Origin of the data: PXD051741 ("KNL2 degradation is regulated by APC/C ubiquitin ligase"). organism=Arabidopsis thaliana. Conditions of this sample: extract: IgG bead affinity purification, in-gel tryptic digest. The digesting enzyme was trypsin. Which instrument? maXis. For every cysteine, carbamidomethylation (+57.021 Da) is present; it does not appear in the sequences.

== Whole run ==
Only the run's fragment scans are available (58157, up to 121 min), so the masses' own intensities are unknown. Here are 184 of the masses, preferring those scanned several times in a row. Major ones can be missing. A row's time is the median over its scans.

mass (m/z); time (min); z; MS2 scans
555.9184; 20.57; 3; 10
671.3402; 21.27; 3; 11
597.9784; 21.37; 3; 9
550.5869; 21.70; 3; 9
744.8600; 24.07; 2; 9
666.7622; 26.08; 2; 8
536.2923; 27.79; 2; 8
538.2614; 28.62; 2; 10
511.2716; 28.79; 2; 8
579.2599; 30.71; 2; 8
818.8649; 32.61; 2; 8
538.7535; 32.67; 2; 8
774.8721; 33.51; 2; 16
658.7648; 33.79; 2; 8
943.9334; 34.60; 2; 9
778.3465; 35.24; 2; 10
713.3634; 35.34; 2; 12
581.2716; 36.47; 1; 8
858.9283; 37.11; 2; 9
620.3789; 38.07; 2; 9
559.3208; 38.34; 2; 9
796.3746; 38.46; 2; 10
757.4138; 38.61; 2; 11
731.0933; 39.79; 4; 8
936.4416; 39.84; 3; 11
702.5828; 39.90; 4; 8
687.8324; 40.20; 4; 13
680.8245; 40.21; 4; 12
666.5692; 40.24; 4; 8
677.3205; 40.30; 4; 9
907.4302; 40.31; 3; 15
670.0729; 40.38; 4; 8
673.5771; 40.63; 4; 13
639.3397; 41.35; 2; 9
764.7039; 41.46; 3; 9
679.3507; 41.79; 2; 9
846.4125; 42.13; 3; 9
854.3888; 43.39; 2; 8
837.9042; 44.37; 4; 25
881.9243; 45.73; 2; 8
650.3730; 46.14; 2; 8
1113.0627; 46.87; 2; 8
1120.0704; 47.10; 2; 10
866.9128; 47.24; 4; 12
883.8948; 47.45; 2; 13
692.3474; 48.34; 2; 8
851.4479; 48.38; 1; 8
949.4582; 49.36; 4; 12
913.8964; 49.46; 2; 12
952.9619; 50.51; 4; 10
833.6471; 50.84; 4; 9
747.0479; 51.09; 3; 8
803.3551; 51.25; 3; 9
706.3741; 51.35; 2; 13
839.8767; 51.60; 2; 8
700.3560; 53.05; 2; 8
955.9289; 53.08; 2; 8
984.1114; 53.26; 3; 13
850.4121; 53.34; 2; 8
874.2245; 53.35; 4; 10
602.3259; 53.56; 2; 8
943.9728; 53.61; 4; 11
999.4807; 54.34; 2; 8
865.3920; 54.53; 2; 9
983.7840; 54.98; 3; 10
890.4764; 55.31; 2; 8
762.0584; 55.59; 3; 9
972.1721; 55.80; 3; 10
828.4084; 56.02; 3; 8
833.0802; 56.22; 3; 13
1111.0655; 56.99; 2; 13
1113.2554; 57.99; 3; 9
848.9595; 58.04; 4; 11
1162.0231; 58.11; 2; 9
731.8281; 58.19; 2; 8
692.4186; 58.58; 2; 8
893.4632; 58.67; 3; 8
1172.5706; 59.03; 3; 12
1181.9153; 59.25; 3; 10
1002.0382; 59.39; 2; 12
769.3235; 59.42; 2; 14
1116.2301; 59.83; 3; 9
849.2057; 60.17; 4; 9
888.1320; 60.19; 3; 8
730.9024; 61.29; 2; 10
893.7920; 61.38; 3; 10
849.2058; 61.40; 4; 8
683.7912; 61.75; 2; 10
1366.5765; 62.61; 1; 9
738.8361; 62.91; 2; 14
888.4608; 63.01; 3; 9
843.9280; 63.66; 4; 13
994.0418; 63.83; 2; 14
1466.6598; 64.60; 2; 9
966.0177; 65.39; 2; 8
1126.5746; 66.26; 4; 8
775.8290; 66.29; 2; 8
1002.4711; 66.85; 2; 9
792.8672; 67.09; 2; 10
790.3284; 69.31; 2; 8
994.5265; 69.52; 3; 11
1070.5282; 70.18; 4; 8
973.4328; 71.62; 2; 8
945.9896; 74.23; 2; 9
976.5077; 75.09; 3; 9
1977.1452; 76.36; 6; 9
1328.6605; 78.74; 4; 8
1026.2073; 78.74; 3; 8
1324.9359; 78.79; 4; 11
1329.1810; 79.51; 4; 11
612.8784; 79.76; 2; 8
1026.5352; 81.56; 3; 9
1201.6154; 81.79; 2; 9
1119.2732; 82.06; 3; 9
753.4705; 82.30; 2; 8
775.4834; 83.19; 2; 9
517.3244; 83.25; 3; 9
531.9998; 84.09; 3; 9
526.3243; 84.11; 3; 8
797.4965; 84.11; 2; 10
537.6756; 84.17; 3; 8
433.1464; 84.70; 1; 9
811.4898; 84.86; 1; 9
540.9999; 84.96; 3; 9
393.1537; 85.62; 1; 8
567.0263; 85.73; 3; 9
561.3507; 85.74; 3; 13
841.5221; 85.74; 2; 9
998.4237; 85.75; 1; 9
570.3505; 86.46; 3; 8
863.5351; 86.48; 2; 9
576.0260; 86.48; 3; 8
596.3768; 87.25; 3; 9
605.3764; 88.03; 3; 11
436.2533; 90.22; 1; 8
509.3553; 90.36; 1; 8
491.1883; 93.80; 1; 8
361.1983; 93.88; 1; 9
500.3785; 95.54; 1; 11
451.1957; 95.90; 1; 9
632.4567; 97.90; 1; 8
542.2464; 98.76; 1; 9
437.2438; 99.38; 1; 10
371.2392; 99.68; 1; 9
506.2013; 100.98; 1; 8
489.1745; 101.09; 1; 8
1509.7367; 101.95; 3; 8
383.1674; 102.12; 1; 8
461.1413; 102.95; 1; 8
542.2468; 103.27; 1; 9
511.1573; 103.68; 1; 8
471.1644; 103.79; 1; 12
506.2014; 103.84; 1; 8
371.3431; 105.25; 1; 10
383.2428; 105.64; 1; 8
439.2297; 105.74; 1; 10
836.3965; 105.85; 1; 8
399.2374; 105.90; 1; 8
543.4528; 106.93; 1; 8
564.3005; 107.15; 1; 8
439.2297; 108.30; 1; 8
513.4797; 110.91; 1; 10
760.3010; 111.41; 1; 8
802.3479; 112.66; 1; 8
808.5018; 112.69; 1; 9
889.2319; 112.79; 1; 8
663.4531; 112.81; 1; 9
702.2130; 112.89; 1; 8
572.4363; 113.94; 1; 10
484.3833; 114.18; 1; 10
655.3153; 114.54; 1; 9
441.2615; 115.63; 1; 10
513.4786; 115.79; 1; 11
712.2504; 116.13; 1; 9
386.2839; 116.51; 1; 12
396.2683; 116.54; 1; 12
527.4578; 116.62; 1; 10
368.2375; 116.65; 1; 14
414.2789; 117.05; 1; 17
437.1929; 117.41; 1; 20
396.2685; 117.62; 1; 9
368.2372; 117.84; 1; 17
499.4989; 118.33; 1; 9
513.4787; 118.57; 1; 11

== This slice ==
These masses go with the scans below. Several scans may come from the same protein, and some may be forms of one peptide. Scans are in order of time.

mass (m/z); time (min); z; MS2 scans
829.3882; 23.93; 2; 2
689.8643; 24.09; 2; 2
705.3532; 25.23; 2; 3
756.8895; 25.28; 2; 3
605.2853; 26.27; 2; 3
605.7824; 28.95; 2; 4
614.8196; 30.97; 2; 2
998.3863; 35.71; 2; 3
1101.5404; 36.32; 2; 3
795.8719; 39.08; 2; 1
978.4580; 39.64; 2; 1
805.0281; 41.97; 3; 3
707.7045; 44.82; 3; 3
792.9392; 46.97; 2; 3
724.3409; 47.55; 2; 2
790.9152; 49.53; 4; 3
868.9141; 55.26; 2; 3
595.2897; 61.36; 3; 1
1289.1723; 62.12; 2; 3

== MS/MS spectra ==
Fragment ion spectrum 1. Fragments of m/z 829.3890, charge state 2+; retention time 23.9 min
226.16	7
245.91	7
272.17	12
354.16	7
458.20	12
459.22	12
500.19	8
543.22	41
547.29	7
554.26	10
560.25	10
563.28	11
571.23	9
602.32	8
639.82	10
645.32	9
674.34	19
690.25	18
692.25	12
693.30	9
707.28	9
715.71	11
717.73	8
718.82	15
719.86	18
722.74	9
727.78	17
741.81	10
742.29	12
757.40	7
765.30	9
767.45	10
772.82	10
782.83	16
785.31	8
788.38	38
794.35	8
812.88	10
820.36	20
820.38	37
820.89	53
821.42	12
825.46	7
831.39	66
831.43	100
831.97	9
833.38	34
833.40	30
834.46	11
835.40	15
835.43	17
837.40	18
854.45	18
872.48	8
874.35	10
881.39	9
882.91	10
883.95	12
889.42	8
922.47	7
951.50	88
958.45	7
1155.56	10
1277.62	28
Ranking: {"QPNYGM[Oxidation]PPPGSQVNR": "fairly confident"}
Assignments: 951.50 is y9; 820.89 is p-NH3++; 543.22 is b5-NH3; 854.45 is y8; 690.25 is b6-NH3; 560.25 is b5; 1155.56 is y11; 707.28 is b6; 757.40 is y7

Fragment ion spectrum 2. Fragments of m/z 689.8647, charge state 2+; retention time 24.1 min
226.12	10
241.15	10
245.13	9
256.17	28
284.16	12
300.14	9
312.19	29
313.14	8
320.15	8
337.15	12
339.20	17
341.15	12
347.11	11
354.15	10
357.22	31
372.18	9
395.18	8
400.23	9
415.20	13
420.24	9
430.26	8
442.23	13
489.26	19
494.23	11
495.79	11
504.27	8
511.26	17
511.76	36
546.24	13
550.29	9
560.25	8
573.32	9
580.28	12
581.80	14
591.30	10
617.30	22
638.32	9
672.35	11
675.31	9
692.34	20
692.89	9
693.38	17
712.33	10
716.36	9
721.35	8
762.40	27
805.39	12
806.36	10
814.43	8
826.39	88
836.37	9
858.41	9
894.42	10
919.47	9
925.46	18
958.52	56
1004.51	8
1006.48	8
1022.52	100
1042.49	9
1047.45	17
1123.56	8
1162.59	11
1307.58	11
Ranking: {"LAATPVSTAM[Oxidation]TTAK": "fairly confident"}
Assignments: 1022.52 is y10; 826.39 is y8; 958.52 is y10-CH4SO; 511.76 is y10++; 357.22 is b4; 256.17 is b3; 762.40 is y8-CH4SO; 925.46 is y9; 339.20 is b4-H2O; 284.16 is internal PVS; 420.24 is y4; 638.32 is y6; 1123.56 is y11; 721.35 is y7-H2O

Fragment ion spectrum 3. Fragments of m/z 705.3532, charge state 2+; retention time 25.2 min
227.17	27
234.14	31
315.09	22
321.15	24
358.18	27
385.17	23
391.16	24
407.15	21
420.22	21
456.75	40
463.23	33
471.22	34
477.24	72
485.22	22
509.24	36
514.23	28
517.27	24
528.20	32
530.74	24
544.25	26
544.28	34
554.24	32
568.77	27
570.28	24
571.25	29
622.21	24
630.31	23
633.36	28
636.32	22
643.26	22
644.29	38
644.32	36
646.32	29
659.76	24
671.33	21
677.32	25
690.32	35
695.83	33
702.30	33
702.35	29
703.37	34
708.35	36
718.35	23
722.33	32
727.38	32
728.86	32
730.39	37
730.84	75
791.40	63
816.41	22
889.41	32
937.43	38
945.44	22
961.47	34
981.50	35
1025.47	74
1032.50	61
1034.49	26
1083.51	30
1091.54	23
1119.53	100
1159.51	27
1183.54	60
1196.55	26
Ranking: {"ILSASM[Oxidation]SNIGSGTR": "fairly confident"}
Assignments: 1119.53 is y12-CH4SO; 1025.47 is y10; 477.24 is y5; 791.40 is y8; 1032.50 is y11-CH4SO; 1183.54 is y12; 961.47 is y10-CH4SO; 227.17 is b2; 420.22 is y4

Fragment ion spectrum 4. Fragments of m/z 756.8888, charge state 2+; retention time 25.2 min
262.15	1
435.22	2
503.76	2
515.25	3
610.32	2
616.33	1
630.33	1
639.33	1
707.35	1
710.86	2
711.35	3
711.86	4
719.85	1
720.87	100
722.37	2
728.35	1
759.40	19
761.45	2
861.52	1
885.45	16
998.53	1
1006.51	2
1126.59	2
Ranking: {"ISGEQLPQQSGNVR": "tentative"}
Assignments: 885.45 is y8; 515.25 is b5; 610.32 is b6-H2O; 1126.59 is y10; 998.53 is y9

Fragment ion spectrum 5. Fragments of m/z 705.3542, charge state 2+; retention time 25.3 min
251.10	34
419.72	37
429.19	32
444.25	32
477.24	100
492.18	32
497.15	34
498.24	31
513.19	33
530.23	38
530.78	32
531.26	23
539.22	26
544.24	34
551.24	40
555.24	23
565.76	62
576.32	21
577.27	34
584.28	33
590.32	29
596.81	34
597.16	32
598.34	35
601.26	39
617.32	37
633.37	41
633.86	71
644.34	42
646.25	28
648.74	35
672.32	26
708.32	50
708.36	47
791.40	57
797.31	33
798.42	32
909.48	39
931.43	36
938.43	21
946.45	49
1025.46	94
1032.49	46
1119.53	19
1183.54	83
The same precursor as scan 3 and at about the same time. Recurring here: scan 3's y5, y8, y10 and y12.
Ranking: {"ILSASM[Oxidation]SNIGSGTR": "fairly confident"}
Assignments: 477.24 is y5; 1025.46 is y10; 1183.54 is y12; 791.40 is y8; 590.32 is y6; 938.43 is y9; 1119.53 is y12-CH4SO

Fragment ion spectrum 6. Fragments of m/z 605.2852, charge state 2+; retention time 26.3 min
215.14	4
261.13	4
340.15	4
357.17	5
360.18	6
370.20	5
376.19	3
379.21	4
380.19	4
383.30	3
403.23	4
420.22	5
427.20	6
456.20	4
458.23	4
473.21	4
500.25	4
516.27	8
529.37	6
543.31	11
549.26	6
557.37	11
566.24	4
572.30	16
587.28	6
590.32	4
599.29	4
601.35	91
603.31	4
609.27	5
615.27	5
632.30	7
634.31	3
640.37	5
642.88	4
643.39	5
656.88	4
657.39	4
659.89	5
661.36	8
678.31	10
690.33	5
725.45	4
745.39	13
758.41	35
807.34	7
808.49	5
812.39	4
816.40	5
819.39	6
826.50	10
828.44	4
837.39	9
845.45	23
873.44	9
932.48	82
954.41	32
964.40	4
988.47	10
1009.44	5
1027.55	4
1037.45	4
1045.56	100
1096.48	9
Ranking: {"ISGDFSSHGFR": "fairly confident"}
Assignments: 1096.48 is y10; 837.39 is y7; 516.27 is y4; 819.39 is y7-H2O; 690.33 is y6; 1009.44 is y9; 379.21 is y3

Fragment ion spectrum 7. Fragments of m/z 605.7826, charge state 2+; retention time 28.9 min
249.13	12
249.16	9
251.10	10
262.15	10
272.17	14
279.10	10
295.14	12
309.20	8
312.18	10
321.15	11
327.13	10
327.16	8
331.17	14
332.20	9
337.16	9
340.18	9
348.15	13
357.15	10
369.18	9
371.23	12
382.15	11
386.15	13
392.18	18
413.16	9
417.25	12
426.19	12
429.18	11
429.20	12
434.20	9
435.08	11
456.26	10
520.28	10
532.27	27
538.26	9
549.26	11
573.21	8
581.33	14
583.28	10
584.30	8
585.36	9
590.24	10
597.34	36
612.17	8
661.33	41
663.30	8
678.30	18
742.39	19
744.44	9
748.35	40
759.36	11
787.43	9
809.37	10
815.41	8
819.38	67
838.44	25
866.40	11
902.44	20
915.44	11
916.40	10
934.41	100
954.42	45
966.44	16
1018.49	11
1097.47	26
Ranking: {"IYDASEDELR": "confident"}
Assignments: 934.41 is y8; 819.38 is y7; 748.35 is y6; 532.27 is y4; 1097.47 is y9; 392.18 is b3; 417.25 is y3; 916.40 is y8-H2O; 249.16 is a2

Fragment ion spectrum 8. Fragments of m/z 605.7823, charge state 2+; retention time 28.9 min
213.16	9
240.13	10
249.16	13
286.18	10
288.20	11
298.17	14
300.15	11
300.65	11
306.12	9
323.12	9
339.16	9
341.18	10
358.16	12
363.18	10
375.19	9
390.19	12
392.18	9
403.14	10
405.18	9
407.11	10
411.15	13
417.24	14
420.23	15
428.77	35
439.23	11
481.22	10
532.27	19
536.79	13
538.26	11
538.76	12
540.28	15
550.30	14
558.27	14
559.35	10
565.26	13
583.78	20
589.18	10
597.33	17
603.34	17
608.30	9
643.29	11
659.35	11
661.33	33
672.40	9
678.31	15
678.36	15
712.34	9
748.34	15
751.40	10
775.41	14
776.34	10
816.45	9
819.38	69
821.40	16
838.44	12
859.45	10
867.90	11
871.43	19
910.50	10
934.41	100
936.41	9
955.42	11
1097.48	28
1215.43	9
Same precursor as scan 7 and at about the same time. Recurring here: that scan's b3, y3, y4, y6, y7, y8 and y9.
Ranking: {"IYDASEDELR": "confident"}
Assignments: 934.41 is y8; 819.38 is y7; 1097.48 is y9; 532.27 is y4; 748.34 is y6; 417.24 is y3; 249.16 is a2; 288.20 is y2; 392.18 is b3

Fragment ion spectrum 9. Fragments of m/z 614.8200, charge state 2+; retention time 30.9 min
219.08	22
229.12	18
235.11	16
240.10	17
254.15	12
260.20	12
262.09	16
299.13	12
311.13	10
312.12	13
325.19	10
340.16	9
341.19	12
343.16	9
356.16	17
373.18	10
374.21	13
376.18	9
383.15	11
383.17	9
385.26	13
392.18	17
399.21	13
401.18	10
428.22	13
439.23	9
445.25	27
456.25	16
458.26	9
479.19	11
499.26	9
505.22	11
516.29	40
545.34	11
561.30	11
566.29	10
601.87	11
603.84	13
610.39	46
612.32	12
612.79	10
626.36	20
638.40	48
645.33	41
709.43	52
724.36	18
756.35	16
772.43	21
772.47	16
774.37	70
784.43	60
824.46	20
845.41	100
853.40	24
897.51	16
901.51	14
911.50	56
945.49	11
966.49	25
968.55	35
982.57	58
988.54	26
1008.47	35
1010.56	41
Ranking: {"AM[Oxidation]VSDAPGVPLR": "confident"}
Assignments: 911.50 is y9; 709.43 is y7; 638.40 is y6; 1010.56 is y10; 219.08 is b2; 824.46 is y8; 456.25 is y9++; 385.26 is y3; 254.15 is b3-CH4SO

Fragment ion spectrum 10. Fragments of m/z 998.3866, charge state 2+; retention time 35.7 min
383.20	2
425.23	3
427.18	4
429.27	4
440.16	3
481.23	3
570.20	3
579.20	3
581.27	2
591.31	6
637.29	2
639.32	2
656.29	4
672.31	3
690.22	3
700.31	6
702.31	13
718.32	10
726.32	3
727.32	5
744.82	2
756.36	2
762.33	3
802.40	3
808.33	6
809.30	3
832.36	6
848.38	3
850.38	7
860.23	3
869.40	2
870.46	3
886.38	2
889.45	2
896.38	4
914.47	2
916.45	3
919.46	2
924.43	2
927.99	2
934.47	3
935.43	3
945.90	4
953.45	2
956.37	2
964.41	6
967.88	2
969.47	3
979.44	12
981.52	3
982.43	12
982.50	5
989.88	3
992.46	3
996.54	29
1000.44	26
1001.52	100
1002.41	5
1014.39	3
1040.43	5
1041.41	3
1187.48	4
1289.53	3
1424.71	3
Ranking: {"DSFNDETFGSSDSTSEDR": "tentative"}
Assignments: 1040.43 is y10; 1187.48 is y11; 579.20 is b5; 809.30 is b7; 989.88 is p-NH3++; 690.22 is b6-H2O; 956.37 is b8

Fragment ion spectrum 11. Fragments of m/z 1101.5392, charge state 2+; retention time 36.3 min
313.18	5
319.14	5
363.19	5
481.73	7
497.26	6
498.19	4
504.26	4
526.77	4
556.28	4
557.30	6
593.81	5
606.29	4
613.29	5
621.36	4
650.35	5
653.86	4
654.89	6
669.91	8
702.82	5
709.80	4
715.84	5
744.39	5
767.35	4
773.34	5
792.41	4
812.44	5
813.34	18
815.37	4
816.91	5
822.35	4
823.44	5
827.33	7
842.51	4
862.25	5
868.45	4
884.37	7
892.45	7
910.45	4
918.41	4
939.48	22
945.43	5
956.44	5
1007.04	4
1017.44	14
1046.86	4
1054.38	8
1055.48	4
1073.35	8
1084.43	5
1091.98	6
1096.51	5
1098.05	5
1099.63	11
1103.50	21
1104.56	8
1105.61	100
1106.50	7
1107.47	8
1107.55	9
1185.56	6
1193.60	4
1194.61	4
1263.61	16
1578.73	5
Ranking: {"IPVVSQEDAPSGETTSQLSEK": "fairly confident"}
Assignments: 939.48 is b9; 1263.61 is y12; 363.19 is y3; 1578.73 is y15; 868.45 is b8; 792.41 is y7

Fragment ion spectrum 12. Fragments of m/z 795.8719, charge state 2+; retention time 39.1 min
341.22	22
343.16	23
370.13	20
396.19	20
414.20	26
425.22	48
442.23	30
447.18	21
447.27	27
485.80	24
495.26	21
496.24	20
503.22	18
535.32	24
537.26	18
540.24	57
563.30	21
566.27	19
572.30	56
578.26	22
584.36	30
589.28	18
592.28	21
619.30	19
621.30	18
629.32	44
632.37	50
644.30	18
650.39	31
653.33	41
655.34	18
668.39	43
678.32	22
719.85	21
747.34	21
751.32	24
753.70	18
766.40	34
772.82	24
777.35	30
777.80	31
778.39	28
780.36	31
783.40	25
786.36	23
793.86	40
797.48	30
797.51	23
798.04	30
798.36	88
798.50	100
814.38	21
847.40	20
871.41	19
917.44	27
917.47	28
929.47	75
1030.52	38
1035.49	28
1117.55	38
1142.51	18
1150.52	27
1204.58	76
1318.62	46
Ranking: {"NSANSSTYLLDSYR": "confident"}
Assignments: 1204.58 is y10; 929.47 is y7; 540.24 is y4; 425.22 is y3; 1318.62 is y11; 653.33 is y5; 1030.52 is y8; 1117.55 is y9; 766.40 is y6; 370.13 is b4-NH3
Looks chimeric with: EVNVDDSLDTESIR/2 at m/z 796.37, with 343.16 is b3; 442.23 is b4; 1035.49 is y9; 1150.52 is y10

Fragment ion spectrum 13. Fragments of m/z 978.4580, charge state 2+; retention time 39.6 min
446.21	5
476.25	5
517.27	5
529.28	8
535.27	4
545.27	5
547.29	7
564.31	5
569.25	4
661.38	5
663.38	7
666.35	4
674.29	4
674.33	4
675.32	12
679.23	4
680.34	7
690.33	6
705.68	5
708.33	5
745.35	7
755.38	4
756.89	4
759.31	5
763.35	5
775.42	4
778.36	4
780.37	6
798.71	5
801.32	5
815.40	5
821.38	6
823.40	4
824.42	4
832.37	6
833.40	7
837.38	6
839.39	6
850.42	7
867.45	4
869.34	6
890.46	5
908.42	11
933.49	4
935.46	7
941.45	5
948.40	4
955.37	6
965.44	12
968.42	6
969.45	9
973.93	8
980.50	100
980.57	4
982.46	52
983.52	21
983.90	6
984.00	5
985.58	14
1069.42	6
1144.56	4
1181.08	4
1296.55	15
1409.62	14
Ranking: {"IFNTAINLNSGDSSNM[Oxidation]NK": "fairly confident"}
Assignments: 983.52 is b9-H2O; 1296.55 is y12; 1409.62 is y13; 969.45 is p-H2O++; 529.28 is b5-H2O; 547.29 is b5; 839.39 is y16-H2O++; 955.37 is y9; 1069.42 is y10; 476.25 is b4

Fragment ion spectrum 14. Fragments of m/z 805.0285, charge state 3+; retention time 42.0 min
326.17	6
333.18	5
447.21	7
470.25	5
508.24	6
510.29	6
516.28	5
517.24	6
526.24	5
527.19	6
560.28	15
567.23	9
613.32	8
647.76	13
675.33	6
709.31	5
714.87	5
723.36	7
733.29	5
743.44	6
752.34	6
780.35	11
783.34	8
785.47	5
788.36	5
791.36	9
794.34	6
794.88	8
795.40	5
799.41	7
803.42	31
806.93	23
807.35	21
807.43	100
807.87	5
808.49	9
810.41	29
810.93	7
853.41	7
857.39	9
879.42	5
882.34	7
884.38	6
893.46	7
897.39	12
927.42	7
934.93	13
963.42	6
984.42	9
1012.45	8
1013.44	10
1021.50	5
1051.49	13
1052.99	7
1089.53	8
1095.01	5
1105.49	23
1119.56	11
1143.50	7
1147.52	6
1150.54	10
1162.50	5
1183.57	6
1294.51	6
Ranking: {"YM[Oxidation]SFPGSHNQEPEVAFNISDK": "tentative"}
Assignments: 560.28 is y10++; 647.76 is b11++; 934.93 is y17++; 1119.56 is y10; 893.46 is y8; 723.36 is y6; 1294.51 is b11; 527.19 is b4-H2O

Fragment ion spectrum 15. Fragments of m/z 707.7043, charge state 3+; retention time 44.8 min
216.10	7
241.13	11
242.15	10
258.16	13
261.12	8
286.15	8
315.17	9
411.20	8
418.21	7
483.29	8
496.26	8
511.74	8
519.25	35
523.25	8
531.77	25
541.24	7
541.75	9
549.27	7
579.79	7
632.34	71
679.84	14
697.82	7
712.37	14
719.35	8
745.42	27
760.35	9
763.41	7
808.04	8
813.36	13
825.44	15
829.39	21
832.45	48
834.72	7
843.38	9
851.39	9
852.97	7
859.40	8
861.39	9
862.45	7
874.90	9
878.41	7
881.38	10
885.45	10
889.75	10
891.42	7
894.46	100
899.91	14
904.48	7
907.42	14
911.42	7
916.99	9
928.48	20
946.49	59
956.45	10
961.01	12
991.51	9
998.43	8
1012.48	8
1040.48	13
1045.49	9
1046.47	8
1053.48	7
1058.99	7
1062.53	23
Ranking: {"AEAQILHANNLNSLLTNER": "confident"}
Assignments: 632.34 is y5; 946.49 is y8; 832.45 is y7; 519.25 is y4; 745.42 is y6; 531.77 is b10++; 1062.53 is b10; 928.48 is y8-H2O; 961.01 is y17++; 242.15 is internal QI; 315.17 is internal LNS; 916.99 is y16-NH3++; 286.15 is y2-H2O; 418.21 is y3; 216.10 is internal TN; 763.41 is b7; 579.79 is b11-NH3++

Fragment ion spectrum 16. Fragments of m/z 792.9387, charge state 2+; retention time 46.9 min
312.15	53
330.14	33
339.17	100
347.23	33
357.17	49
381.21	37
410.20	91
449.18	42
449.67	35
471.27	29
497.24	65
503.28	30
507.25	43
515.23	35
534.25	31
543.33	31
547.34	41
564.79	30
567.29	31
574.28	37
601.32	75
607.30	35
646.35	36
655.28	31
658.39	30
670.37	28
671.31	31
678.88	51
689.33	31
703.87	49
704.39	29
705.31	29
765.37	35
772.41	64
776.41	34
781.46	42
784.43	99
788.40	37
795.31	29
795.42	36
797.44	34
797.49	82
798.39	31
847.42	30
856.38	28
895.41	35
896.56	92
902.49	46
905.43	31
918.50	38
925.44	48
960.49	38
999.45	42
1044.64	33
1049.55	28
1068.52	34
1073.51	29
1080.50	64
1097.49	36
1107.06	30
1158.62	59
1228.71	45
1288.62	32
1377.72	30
Ranking: {"EVQANFVHLSLLSK": "confident"}
Assignments: 339.17 is b3-H2O; 784.43 is p-NH3++; 896.56 is y8; 410.20 is b4-H2O; 797.49 is y7; 678.88 is y12++; 357.17 is b3; 925.44 is b8; 1228.71 is y11; 547.34 is y5; 788.40 is b7; 347.23 is y3; 671.31 is b6-H2O; 689.33 is b6; 670.37 is y12-NH3++

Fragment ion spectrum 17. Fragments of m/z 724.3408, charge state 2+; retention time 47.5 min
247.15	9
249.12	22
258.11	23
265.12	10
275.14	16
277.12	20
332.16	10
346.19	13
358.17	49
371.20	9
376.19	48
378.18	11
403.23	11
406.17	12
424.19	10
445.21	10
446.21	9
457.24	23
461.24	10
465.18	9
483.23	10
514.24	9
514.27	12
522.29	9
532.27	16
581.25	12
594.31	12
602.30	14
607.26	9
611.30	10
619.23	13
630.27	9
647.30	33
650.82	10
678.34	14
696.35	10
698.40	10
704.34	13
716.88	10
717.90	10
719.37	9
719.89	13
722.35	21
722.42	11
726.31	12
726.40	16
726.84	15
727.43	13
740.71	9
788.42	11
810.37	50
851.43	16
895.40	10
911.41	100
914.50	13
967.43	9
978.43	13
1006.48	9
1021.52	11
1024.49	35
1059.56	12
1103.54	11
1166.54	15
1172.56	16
Ranking: {"EFFLTYDANAEK": "confident"}
Assignments: 911.41 is y8; 810.37 is y7; 1024.49 is y9; 647.30 is y6; 249.12 is a2; 277.12 is b2; 532.27 is y5; 514.27 is y5-H2O; 406.17 is b3-H2O; 424.19 is b3; 461.24 is y4; 650.82 is y11-H2O++; 1006.48 is y9-H2O; 630.27 is y6-NH3

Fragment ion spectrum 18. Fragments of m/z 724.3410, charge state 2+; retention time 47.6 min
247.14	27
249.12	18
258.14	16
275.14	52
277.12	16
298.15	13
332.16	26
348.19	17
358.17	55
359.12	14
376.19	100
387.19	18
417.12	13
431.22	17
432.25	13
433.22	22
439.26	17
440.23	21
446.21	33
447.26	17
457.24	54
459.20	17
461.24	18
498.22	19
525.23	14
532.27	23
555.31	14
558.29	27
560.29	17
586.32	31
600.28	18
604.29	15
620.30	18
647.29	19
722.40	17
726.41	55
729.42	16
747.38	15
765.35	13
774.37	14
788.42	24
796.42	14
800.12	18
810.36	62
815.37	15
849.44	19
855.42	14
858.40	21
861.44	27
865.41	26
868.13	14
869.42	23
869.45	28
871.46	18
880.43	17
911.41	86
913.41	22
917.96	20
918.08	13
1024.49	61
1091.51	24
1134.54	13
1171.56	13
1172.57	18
The same precursor as scan 17 and at about the same time. Shared peaks include scan 17's b2, y4, y5, y6, y7, y8 and y9.
Ranking: {"EFFLTYDANAEK": "confident"}
Assignments: 911.41 is y8; 810.36 is y7; 1024.49 is y9; 532.27 is y5; 647.29 is y6; 461.24 is y4; 620.30 is b5-H2O; 249.12 is a2; 1172.57 is y10 iso1; 277.12 is b2; 258.14 is y2-H2O; 1171.56 is y10

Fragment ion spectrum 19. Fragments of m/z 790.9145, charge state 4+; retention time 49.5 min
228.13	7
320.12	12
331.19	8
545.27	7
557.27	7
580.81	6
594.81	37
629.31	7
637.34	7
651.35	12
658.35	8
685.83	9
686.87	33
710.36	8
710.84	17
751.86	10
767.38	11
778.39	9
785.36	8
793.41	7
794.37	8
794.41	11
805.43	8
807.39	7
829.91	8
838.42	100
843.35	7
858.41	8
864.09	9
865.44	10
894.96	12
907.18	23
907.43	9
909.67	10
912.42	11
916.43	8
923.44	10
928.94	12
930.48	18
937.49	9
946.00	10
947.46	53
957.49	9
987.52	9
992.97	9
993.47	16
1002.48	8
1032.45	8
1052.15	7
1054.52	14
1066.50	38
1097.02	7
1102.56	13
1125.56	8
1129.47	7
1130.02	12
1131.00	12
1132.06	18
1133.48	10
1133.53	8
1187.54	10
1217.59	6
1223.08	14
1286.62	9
Ranking: {"NQIRPDGPPGGVLALPEDGNLLAVGGHANPSK": "fairly confident"}
Assignments: 838.42 is y17++; 594.81 is b12++; 686.87 is b14++; 930.48 is y19++; 894.96 is y18++; 651.35 is b13++; 767.38 is y8; 937.49 is y10; 957.49 is b9-H2O; 710.36 is y7; 829.91 is y17-NH3++; 331.19 is y3; 658.35 is y20+++; 228.13 is internal AVG; 545.27 is b11++

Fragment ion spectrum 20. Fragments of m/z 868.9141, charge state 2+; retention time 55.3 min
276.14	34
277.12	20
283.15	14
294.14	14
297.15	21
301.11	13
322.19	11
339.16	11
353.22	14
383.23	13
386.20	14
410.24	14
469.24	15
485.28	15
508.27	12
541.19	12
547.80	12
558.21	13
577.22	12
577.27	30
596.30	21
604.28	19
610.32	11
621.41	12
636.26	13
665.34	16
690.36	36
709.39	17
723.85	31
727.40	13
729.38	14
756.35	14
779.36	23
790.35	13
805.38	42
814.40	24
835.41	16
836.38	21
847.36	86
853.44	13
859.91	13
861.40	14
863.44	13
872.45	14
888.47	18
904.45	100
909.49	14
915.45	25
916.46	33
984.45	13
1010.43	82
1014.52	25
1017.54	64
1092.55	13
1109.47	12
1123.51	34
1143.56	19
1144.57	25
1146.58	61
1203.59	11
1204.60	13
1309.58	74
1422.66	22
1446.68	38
Ranking: {"AGSVLGELYGADWENR": "confident"}
Assignments: 847.36 is y7; 1010.43 is y8; 1309.58 is y11; 1123.51 is y9; 1422.66 is y12; 596.30 is b7-H2O; 297.15 is b4-H2O; 604.28 is y4; 709.39 is b8-H2O; 485.28 is b6; 410.24 is b5-H2O; 872.45 is b9-H2O; 790.35 is y6; 859.91 is p-H2O++; 727.40 is b8

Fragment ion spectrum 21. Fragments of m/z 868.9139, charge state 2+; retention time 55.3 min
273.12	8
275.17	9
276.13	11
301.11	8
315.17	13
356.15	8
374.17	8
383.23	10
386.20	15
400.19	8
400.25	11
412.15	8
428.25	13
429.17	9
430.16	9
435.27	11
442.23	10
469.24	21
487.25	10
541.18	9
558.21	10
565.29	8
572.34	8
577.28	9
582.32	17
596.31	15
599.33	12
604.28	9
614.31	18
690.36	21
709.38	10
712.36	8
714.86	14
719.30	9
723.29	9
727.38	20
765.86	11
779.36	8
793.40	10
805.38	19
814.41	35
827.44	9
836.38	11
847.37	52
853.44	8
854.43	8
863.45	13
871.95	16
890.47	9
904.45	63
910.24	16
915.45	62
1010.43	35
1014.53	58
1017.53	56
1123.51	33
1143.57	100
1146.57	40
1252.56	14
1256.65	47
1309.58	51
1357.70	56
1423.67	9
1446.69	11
Same precursor as scan 20 and at about the same time. Recurring here: that scan's y4, y7, y8, y9 and y11.
Ranking: {"AGSVLGELYGADWENR": "confident"}
Assignments: 847.37 is y7; 1309.58 is y11; 1010.43 is y8; 1123.51 is y9; 614.31 is b7; 596.31 is b7-H2O; 1252.56 is y10; 428.25 is b5; 315.17 is b4; 400.25 is a5; 709.38 is b8-H2O; 604.28 is y4; 719.30 is y5; 890.47 is b9; 400.19 is y3-H2O

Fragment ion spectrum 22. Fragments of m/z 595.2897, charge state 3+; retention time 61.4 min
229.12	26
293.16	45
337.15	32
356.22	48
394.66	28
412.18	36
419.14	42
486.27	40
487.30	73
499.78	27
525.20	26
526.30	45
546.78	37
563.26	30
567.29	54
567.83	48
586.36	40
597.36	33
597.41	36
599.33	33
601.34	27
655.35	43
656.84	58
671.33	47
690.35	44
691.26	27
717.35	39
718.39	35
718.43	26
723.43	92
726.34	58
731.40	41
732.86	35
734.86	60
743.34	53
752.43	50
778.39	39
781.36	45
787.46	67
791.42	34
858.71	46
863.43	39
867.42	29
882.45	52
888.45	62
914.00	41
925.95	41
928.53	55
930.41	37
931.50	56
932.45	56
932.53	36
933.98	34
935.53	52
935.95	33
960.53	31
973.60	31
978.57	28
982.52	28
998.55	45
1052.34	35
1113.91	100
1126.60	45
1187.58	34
Ranking: {"ESVYCFFQHVLAQR": "fairly confident"}
Assignments: 723.43 is y6; 487.30 is y4; 734.86 is y11++; 726.34 is y11-NH3++; 998.55 is y8; 586.36 is y5; 499.78 is y8++

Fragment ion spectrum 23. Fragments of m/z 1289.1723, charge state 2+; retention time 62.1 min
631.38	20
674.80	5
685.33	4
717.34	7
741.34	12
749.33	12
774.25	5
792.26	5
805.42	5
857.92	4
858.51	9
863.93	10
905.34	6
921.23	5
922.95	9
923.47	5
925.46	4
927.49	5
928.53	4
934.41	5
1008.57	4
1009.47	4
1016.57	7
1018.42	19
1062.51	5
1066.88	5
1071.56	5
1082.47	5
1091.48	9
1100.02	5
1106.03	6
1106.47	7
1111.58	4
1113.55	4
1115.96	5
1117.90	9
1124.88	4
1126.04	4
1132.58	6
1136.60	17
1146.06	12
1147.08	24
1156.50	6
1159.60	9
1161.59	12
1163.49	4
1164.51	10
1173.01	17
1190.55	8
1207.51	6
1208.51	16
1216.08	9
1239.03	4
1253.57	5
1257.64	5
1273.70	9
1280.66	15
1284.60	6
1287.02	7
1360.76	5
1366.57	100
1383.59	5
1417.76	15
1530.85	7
Ranking: {"VFINEEDSLLGSGSLSAGAVNITGVK": "fairly confident"}
Assignments: 631.38 is y6; 1280.66 is p-NH3++; 1417.76 is y16; 1273.70 is y14; 858.51 is y9; 1016.57 is y11; 1530.85 is y17; 934.41 is b8; 1360.76 is y15

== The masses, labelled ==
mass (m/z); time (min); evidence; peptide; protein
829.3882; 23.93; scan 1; QPNYGM[Oxidation]PPPGSQVNR; A_IG002N01.4 protein (O04604)
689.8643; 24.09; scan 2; LAATPVSTAM[Oxidation]TTAK; RBR1
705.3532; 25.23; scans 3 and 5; ILSASM[Oxidation]SNIGSGTR; RBR1
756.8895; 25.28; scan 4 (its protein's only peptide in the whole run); ISGEQLPQQSGNVR (uncertain); SPT6, if the peptide is right (rests on one peptide)
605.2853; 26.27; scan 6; ISGDFSSHGFR; A_IG002N01.4 protein (O04604)
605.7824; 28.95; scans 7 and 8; IYDASEDELR; RBR1
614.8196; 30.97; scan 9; AM[Oxidation]VSDAPGVPLR; A_IG002N01.4 protein (O04604)
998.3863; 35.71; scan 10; DSFNDETFGSSDSTSEDR (uncertain); A_IG002N01.4 protein (O04604), if the peptide is right
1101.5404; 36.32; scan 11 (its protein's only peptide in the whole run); IPVVSQEDAPSGETTSQLSEK; AATP2 (rests on one peptide)
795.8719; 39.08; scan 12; NSANSSTYLLDSYR; RBR1
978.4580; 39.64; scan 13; IFNTAINLNSGDSSNM[Oxidation]NK; A_IG002N01.4 protein (O04604)
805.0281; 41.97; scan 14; YM[Oxidation]SFPGSHNQEPEVAFNISDK (uncertain); A_IG002N01.4 protein (O04604), if the peptide is right
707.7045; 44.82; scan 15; AEAQILHANNLNSLLTNER; RBR1
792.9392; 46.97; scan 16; EVQANFVHLSLLSK; RBR1
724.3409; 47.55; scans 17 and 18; EFFLTYDANAEK; RBR1
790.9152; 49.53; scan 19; NQIRPDGPPGGVLALPEDGNLLAVGGHANPSK; A_IG002N01.4 protein (O04604)
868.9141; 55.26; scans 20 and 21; AGSVLGELYGADWENR; RBR1
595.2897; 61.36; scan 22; ESVYCFFQHVLAQR; RBR1
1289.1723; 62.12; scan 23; VFINEEDSLLGSGSLSAGAVNITGVK; RBR1

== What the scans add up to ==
- Scans 1, 6, 9, 13 and 19: 5 peptides of A_IG002N01.4 protein (A_IG002N01.4, O04604). These scans cover residues 113-123, 509-526, 727-738, 750-781 and 965-979 of its 1028 residues. Scans 10 and 14 may belong here too.
- Scans 2, 3, 5, 7, 8, 12, 15, 16, 17, 18, 20, 21, 22 and 23: 10 peptides of Retinoblastoma-related protein 1 (RBR1, Q9LKZ3). These scans cover residues 51-64, 126-141, 146-159, 167-192, 262-271, 342-367, 403-416, 506-524 and 760-773 of its 1013 residues.